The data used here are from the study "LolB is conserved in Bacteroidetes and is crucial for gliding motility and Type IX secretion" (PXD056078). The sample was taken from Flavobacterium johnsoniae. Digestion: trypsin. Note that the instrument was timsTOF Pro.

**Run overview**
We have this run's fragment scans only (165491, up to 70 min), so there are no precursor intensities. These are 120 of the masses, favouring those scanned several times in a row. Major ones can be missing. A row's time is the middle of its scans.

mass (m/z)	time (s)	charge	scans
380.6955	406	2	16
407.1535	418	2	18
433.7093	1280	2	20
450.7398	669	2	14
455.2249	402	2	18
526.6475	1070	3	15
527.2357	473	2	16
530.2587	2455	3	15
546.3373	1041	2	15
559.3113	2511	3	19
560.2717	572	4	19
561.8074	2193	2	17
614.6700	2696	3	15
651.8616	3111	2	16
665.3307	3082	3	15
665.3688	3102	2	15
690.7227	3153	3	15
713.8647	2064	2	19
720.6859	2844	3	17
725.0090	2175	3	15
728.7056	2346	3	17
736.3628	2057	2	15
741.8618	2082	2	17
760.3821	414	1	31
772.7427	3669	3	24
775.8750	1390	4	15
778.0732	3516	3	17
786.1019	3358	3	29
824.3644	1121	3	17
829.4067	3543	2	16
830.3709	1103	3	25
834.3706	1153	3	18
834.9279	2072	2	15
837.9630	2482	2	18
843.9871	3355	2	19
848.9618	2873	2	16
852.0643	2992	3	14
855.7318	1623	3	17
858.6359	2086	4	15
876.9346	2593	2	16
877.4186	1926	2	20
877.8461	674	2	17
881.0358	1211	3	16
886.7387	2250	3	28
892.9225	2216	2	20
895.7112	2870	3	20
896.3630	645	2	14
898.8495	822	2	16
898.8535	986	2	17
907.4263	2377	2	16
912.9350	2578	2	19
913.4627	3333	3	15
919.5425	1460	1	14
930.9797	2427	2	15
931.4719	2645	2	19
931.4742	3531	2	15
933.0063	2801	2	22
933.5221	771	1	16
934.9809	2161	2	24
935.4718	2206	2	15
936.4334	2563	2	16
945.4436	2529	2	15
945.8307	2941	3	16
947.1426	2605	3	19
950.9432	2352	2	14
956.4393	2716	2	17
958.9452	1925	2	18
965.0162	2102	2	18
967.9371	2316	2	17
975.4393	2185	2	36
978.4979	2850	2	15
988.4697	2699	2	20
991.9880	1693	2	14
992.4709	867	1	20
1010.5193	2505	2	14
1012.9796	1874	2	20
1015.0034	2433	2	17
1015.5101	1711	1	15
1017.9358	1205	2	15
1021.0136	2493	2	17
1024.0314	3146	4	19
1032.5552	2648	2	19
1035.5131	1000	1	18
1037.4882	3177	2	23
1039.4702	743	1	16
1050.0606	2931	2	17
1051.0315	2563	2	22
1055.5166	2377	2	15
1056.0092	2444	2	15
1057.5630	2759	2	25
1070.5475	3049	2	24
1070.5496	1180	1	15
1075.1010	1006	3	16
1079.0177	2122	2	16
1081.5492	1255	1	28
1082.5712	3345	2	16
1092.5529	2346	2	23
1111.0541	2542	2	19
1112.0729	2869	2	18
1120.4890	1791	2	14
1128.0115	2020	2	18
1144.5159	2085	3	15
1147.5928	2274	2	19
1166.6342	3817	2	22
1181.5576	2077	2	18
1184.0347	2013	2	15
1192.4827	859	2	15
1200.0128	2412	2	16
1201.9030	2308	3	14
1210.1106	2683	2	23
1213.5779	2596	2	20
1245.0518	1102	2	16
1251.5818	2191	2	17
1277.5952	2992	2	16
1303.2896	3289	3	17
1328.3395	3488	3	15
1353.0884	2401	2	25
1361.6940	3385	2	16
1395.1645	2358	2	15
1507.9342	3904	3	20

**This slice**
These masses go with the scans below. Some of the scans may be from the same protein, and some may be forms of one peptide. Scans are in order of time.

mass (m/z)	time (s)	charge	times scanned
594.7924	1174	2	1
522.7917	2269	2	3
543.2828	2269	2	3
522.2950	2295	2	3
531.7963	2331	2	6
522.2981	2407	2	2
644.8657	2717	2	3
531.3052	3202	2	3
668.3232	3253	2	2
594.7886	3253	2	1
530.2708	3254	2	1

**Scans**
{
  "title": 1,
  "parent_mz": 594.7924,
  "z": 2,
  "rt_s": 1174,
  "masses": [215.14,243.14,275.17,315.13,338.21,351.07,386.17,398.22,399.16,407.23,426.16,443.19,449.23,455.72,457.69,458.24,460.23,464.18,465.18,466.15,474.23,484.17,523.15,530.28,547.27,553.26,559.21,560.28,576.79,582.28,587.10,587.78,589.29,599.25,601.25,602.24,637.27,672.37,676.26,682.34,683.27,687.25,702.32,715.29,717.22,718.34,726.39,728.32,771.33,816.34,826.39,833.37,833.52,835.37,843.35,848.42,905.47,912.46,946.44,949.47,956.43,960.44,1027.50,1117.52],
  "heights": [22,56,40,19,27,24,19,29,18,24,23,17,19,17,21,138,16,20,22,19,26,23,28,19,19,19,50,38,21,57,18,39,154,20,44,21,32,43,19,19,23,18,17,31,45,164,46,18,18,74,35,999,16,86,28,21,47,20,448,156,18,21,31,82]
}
Best match: ELIDENEAAGK (firm)
Assigned peaks: y(3) = 275.17 | y(6) = 589.29 | y(7) = 718.34 | y(8) = 833.37 | y(9) = 946.44 | y(10)^2 = 530.28 | b(2) = 243.14 | y(8)-17 = 816.34 | b(3)-18 = 338.21 | b(5)-18 = 582.28 | a(2) = 215.14 | NEAA internal = 386.17

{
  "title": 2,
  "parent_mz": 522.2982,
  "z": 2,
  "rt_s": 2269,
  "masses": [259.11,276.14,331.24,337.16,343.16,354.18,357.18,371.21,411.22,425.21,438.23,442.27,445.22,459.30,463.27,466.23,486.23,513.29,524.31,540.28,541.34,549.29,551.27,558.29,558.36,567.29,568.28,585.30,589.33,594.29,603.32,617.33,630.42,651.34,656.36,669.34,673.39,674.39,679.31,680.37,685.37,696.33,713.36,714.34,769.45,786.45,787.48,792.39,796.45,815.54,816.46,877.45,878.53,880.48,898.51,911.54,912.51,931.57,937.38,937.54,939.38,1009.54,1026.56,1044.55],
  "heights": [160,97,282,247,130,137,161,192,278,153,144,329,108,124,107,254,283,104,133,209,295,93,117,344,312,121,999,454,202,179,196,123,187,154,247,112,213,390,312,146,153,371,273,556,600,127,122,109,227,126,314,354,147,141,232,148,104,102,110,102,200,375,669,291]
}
Best match: unidentified

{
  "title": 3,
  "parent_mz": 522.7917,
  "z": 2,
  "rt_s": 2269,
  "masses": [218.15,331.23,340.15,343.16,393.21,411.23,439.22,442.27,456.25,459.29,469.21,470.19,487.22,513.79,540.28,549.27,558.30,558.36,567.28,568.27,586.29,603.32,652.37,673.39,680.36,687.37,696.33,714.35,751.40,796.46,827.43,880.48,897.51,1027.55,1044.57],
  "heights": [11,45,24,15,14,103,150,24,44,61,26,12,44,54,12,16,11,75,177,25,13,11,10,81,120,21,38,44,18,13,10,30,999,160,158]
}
Best match: FQ[Ammonia-loss]LDVQIAK (fair)
Assigned peaks: y(2) = 218.15 | y(3) = 331.23 | y(4) = 459.29 | y(5) = 558.36 | y(6) = 673.39 | y(8) = 897.51 | b(4) = 487.22 | b(5) = 586.29 | b(6) = 714.35 | b(7) = 827.43 | y(4)-17 = 442.27 | y(8)-17 = 880.48 | b(4)-18 = 469.21 | b(4)-17 = 470.19 | b(5)-18 = 568.27 | b(6)-18 = 696.33 | a(5) = 558.30 | p-18^2 = 513.79 | p = 1044.57 | Q[Ammonia-loss]LD internal = 340.15 | DVQ internal = 343.16 | Q[Ammonia-loss]LDV internal = 439.22 | LDVQ internal = 456.25

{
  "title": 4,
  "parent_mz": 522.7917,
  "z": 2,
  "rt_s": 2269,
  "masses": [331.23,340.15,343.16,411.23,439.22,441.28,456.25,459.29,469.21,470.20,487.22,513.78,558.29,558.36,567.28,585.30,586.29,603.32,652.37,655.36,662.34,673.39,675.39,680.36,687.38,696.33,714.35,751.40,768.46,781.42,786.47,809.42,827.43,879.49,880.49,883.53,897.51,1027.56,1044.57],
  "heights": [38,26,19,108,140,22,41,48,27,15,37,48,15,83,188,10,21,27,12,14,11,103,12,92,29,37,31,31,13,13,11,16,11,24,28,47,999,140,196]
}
Best match: FQ[Ammonia-loss]LDVQIAK (fair)
Assigned peaks: y(3) = 331.23 | y(4) = 459.29 | y(5) = 558.36 | y(6) = 673.39 | y(7) = 786.47 | y(8) = 897.51 | b(4) = 487.22 | b(5) = 586.29 | b(6) = 714.35 | b(7) = 827.43 | y(4)-18 = 441.28 | y(7)-18 = 768.46 | y(8)-18 = 879.49 | y(8)-17 = 880.49 | b(4)-18 = 469.21 | b(7)-18 = 809.42 | a(5) = 558.29 | p-18^2 = 513.78 | p = 1044.57 | Q[Ammonia-loss]LD internal = 340.15 | DVQ internal = 343.16 | Q[Ammonia-loss]LDV internal = 439.22 | LDVQ internal = 456.25

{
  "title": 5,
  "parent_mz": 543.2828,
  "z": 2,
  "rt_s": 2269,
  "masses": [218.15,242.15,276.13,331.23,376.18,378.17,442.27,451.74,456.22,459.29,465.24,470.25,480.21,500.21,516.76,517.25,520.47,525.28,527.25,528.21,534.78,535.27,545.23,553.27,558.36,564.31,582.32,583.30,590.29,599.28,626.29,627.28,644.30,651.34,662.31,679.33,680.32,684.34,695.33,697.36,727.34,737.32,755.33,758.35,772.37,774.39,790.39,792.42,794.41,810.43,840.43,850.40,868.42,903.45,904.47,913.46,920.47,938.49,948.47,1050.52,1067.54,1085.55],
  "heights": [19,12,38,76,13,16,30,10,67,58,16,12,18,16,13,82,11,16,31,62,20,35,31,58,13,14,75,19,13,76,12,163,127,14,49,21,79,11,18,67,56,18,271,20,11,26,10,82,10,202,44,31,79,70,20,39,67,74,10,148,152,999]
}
Best match: FQLDVQIAK plus an aluminium ion in place of three protons (+23.958 Da), site not determined (good)
Assigned peaks: y(2) = 218.15 | y(3) = 331.23 | y(4) = 459.29 | y(5) = 558.36 | y(6) = 697.36 | y(7) = 810.43 | y(8) = 938.49 | b(2) = 276.13 | b(4) = 528.21 | b(5) = 627.28 | b(6) = 755.33 | b(7) = 868.42 | y(4)-17 = 442.27 | y(6)-18 = 679.33 | y(6)-17 = 680.32 | y(7)-18 = 792.42 | y(8)-18 = 920.47 | b(6)-18 = 737.32 | b(7)-18 = 850.40 | a(4) = 500.21 | a(5) = 599.28 | a(6) = 727.34 | p-17^2 = 534.78 | p = 1085.55 | QLD[Cation:Al]V internal = 480.21

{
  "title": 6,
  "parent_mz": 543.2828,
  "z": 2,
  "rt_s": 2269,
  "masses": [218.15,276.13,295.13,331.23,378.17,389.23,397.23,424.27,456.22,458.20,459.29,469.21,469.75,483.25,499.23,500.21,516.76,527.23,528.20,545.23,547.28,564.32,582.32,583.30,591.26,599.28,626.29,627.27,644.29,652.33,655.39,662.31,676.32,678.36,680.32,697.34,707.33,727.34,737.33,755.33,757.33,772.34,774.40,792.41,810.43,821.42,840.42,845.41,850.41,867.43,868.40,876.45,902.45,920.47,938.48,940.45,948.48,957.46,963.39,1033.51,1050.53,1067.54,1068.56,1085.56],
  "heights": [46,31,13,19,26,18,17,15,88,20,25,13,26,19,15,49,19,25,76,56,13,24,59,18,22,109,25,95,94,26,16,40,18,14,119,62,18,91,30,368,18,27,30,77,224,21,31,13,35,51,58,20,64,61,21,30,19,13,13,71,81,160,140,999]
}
The same precursor as scan 5 and at about the same time. Recurring here: scan 5's b(6), b(7), y(2), y(3), y(4), y(6), y(7) and y(8).
Best match: FQLDVQIAK and an aluminium ion in place of three protons (+23.958 Da), position not fixed by the fragments (good)
Assigned peaks: y(2) = 218.15 | y(3) = 331.23 | y(4) = 459.29 | y(6) = 697.34 | y(7) = 810.43 | y(8) = 938.48 | y(8)^2 = 469.75 | b(2) = 276.13 | b(4) = 528.20 | b(5) = 627.27 | b(6) = 755.33 | b(7) = 868.40 | y(6)-17 = 680.32 | y(7)-18 = 792.41 | y(8)-18 = 920.47 | b(6)-18 = 737.33 | b(7)-18 = 850.41 | a(4) = 500.21 | a(5) = 599.28 | a(6) = 727.34 | p = 1085.56

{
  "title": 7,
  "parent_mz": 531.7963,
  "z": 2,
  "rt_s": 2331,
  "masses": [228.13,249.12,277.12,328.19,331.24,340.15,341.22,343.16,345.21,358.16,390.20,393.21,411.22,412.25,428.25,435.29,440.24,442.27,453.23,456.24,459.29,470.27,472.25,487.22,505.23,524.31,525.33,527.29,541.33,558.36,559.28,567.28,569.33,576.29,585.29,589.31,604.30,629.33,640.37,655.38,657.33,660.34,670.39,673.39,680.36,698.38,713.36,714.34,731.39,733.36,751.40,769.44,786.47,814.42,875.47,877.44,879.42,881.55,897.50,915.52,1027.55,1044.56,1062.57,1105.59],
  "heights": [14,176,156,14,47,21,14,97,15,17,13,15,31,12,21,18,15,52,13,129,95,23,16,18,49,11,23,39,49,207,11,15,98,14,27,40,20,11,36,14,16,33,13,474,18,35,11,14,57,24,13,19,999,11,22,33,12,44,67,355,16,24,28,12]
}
Relative to scan 5, this peptide measures about 22.97 Da lighter. Recurring here: scan 5's y(3), y(4) and y(5). Moved by the same mass: that scan's b(4) to 505.23, b(5) to 604.30, y(8) to 915.52.
Best match: FQ[Deamidated]LDVQIAK (firm)
Assigned peaks: y(3) = 331.24 | y(4) = 459.29 | y(5) = 558.36 | y(6) = 673.39 | y(7) = 786.47 | y(8) = 915.52 | b(2) = 277.12 | b(3) = 390.20 | b(4) = 505.23 | b(5) = 604.30 | y(4)-17 = 442.27 | y(6)-18 = 655.38 | y(8)-18 = 897.50 | b(4)-18 = 487.22 | a(2) = 249.12 | VQ internal = 228.13 | LDV internal = 328.19 | VQI internal = 341.22 | DVQ internal = 343.16 | Q[Deamidated]LD internal = 358.16 | LDVQ internal = 456.24

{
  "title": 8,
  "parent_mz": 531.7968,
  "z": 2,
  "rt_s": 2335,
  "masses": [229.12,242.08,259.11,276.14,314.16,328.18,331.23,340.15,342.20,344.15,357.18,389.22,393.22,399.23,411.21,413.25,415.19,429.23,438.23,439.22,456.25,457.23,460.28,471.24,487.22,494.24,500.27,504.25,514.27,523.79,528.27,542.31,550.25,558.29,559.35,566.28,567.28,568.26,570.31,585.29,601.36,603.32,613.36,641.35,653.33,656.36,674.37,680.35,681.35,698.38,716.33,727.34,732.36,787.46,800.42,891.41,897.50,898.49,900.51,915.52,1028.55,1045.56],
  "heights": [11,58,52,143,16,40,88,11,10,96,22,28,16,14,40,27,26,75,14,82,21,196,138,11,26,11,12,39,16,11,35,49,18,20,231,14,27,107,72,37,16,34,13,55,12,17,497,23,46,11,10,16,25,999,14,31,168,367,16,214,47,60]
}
Relative to scan 5, the neutral mass is about 22.97 Da lighter. Recurring here: that scan's b(2) and y(3). Moved by the same mass: that scan's b(6) to 732.36, y(6) to 674.37, y(7) to 787.46, y(8) to 915.52.
Best match: FQLDVQ[Deamidated]IAK (firm)
Assigned peaks: y(3) = 331.23 | y(4) = 460.28 | y(5) = 559.35 | y(6) = 674.37 | y(7) = 787.46 | y(8) = 915.52 | b(2) = 276.14 | b(3) = 389.22 | b(4) = 504.25 | b(6) = 732.36 | y(6)-18 = 656.36 | y(8)-18 = 897.50 | y(8)-17 = 898.49 | b(2)-17 = 259.11 | b(4)-17 = 487.22 | LD internal = 229.12 | DVQ[Deamidated] internal = 344.15 | LDVQ[Deamidated] internal = 457.23

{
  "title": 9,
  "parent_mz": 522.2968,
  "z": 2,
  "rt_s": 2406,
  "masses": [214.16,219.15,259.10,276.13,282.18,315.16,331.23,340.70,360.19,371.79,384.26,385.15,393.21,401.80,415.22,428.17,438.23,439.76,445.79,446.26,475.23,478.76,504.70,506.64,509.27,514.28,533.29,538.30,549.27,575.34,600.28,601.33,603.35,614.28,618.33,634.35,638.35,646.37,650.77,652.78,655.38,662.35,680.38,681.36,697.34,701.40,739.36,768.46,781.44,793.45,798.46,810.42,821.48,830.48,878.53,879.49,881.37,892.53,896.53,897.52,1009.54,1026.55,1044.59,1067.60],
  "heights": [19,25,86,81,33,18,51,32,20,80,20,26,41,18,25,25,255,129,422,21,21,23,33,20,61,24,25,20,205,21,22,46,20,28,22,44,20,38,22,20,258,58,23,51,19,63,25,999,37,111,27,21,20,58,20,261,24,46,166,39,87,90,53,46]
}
Relative to scan 8, the neutral mass is about 19.00 Da lighter. The peaks in common include that scan's b(2) and y(3). Shifted by that mass: scan 8's y(6) to 655.38, y(7) to 768.46, y(8) to 896.53.
Best match: FQLD[Dehydrated]VQIAK (good)
Assigned peaks: y(3) = 331.23 | y(6) = 655.38 | y(7) = 768.46 | y(8) = 896.53 | b(2) = 276.13 | y(6)-17 = 638.35 | y(8)-17 = 879.49 | y(8)-18^2 = 439.76 | b(2)-17 = 259.10 | QLD[Dehydrated]V internal = 438.23

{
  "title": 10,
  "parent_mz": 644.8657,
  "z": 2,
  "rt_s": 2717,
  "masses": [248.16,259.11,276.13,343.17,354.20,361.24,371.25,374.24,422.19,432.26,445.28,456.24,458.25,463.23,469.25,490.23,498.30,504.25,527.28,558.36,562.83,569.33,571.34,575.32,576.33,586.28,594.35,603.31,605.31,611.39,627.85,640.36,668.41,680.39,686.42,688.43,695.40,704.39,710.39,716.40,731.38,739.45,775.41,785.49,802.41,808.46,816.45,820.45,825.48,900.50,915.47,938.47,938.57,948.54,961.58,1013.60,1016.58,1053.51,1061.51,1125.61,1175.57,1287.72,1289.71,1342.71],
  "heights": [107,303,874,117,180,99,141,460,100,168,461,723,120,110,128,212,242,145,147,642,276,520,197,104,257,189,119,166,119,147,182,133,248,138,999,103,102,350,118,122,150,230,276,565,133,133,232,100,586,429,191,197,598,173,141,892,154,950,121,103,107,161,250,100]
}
Against scan 5, this peptide measures about 203.17 Da heavier. Shared peaks include that scan's b(2). Moved by the same mass: that scan's b(4) to 731.38 (b(6) here), y(6) to 900.50 (y(8) here), y(7) to 1013.60 (y(9) here).
Best match: FQLDVQIAK[Carbamidomethyl]IG (fair)
Assigned peaks: y(3) = 374.24 | y(4) = 445.28 | y(5) = 558.36 | y(6) = 686.42 | y(7) = 785.49 | y(8) = 900.50 | y(9) = 1013.60 | y(10)^2 = 571.34 | b(2) = 276.13 | b(4) = 504.25 | b(5) = 603.31 | b(6) = 731.38 | y(9)-18^2 = 498.30 | y(10)-17^2 = 562.83 | b(2)-17 = 259.11 | b(5)-17 = 586.28 | a(5) = 575.32 | QLDV internal = 456.24

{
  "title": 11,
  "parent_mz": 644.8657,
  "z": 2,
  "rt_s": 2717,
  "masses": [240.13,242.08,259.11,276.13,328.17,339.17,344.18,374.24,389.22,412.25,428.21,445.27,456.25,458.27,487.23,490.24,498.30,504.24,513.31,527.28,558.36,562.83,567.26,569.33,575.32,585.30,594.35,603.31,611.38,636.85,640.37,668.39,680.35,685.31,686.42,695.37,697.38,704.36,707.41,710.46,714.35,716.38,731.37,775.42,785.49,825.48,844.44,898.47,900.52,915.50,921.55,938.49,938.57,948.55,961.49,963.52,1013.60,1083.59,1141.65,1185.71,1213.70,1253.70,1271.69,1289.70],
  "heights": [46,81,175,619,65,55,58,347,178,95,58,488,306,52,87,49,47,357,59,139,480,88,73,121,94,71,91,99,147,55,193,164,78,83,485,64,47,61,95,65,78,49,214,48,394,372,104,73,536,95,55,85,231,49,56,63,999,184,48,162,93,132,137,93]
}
Compared with scan 5, this peptide measures about 203.17 Da heavier. Recurring here: scan 5's b(2). Shifted by that mass: scan 5's b(4) to 731.37 (b(6) here), y(6) to 900.52 (y(8) here), y(7) to 1013.60 (y(9) here), y(8) to 1141.65 (y(10) here).
Best match: FQLDVQIAK[Carbamidomethyl]IG (fair)
Assigned peaks: y(3) = 374.24 | y(4) = 445.27 | y(5) = 558.36 | y(6) = 686.42 | y(7) = 785.49 | y(8) = 900.52 | y(9) = 1013.60 | y(10) = 1141.65 | b(2) = 276.13 | b(3) = 389.22 | b(4) = 504.24 | b(5) = 603.31 | b(6) = 731.37 | b(7) = 844.44 | b(8) = 915.50 | b(10) = 1213.70 | y(9)-18^2 = 498.30 | y(10)-17^2 = 562.83 | b(2)-17 = 259.11 | b(4)-17 = 487.23 | b(5)-18 = 585.30 | b(6)-17 = 714.35 | b(8)-17 = 898.47 | b(9)-17 = 1083.59 | a(5) = 575.32 | a(10) = 1185.71 | VQIA internal = 412.25 | QLDV internal = 456.25

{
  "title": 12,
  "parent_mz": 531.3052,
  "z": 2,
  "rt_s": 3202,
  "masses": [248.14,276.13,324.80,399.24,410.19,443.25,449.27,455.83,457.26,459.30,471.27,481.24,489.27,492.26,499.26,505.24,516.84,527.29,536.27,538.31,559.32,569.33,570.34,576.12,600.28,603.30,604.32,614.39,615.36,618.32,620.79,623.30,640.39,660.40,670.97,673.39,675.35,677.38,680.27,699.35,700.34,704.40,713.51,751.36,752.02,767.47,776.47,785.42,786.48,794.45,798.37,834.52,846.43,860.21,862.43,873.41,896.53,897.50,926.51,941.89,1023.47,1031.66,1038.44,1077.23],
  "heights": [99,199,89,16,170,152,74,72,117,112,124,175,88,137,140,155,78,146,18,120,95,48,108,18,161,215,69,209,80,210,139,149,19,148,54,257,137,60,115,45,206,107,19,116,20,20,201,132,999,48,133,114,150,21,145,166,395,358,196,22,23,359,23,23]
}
Relative to scan 7, this peptide measures about 0.98 Da lighter. The peaks in common include that scan's y(4), y(6) and y(7). Shifted by that mass: that scan's b(2) to 276.13, b(5) to 603.30.
Best match: FQLDVQIAK (good)
Assigned peaks: y(4) = 459.30 | y(6) = 673.39 | y(7) = 786.48 | b(2) = 276.13 | b(5) = 603.30 | y(8)-18 = 896.53 | y(8)-17 = 897.50 | a(2) = 248.14

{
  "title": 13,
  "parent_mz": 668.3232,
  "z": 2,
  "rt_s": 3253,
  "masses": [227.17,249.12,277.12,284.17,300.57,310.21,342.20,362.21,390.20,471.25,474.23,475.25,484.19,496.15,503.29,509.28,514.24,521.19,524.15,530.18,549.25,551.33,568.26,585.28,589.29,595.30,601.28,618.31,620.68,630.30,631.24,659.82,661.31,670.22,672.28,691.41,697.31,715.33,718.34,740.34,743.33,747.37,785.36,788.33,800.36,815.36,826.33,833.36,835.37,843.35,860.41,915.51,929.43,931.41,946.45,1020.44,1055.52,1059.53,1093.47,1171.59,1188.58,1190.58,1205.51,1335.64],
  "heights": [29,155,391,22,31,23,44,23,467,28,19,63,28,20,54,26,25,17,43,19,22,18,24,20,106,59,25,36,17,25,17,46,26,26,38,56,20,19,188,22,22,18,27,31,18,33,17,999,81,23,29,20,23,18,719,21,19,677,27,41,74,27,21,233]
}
Against scan 1, this peptide measures about 147.06 Da heavier. The peaks in common include scan 1's y(6), y(7), y(8) and y(9). Shifted by that mass: that scan's b(2) to 390.20 (b(3) here).
Best match: FELIDENEAAGK (firm)
Assigned peaks: y(5) = 475.25 | y(6) = 589.29 | y(7) = 718.34 | y(8) = 833.36 | y(9) = 946.45 | y(10) = 1059.53 | y(11) = 1188.58 | b(2) = 277.12 | b(3) = 390.20 | b(4) = 503.29 | b(5) = 618.31 | y(9)-17 = 929.43 | a(2) = 249.12 | a(3) = 362.21 | p = 1335.64 | ELID internal = 471.25

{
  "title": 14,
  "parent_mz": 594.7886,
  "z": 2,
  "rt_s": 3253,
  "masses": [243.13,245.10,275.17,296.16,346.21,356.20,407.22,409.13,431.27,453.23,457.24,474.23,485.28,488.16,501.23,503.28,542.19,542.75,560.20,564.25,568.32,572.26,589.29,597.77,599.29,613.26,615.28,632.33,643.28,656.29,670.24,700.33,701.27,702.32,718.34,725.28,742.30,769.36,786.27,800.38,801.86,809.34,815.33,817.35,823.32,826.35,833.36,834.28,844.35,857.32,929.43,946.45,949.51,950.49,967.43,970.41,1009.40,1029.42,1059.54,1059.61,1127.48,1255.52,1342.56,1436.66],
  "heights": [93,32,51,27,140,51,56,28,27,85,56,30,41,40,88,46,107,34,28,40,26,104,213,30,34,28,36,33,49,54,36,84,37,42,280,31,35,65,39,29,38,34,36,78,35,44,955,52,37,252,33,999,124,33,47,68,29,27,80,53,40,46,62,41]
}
The same precursor as scan 1, but 35 min later. The peaks in common include that scan's b(2), y(3), y(6), y(7), y(8) and y(9).
Best match: ELIDENEAAGK (firm)
Assigned peaks: y(3) = 275.17 | y(4) = 346.21 | y(6) = 589.29 | y(7) = 718.34 | y(8) = 833.36 | y(9) = 946.45 | y(10) = 1059.54 | b(2) = 243.13 | y(5)-18 = 457.24 | y(6)-17 = 572.26 | y(7)-18 = 700.33 | y(9)-17 = 929.43 | b(4)-18 = 453.23 | b(7)-17 = 826.35 | b(9)-18 = 967.43 | DENE internal = 488.16

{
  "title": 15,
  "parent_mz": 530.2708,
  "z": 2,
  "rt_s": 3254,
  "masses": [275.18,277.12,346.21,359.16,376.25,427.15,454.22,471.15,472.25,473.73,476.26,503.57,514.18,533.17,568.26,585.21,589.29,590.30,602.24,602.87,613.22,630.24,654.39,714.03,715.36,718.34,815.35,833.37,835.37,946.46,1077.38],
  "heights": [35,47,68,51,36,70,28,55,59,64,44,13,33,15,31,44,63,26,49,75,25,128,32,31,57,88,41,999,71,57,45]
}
Compared with scan 14, the neutral mass is about 129.04 Da lighter. The peaks in common include that scan's y(3), y(4), y(6), y(7), y(8) and y(9).
Best match: LIDENEAAGK (firm)
Assigned peaks: y(3) = 275.18 | y(4) = 346.21 | y(6) = 589.29 | y(7) = 718.34 | y(8) = 833.37 | y(9) = 946.46 | y(9)^2 = 473.73 | y(8)-18 = 815.35 | b(5)-17 = 568.26

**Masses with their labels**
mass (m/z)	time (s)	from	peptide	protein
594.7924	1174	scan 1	ELIDENEAAGK	Ferritin (A5FM49)
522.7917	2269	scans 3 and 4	FQ[Ammonia-loss]LDVQIAK (uncertain)	Ferritin (A5FM49), if the peptide is right
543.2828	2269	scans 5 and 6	FQLDVQIAK with an aluminium ion in place of three protons (+23.958 Da); the site is not settled	Ferritin (A5FM49)
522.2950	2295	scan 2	not assigned	-
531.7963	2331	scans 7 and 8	FQLDVQ[Deamidated]IAK	Ferritin (A5FM49)
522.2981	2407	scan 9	FQLD[Dehydrated]VQIAK	Ferritin (A5FM49)
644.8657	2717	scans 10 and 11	FQLDVQIAK[Carbamidomethyl]IG (uncertain)	Ferritin (A5FM49), if the peptide is right
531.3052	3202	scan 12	FQLDVQIAK	Ferritin (A5FM49)
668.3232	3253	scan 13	FELIDENEAAGK	Ferritin (A5FM49)
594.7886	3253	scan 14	ELIDENEAAGK	Ferritin (A5FM49)
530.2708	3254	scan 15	LIDENEAAGK	Ferritin (A5FM49)

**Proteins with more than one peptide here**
- Scans 1, 5, 6, 7, 8, 9, 12, 13, 14 and 15: 4 peptides of Ferritin (Fjoh_0690, A5FM49). These scans cover residues 150-170 of its 172 residues. Scans 3, 4, 10 and 11 may belong here too.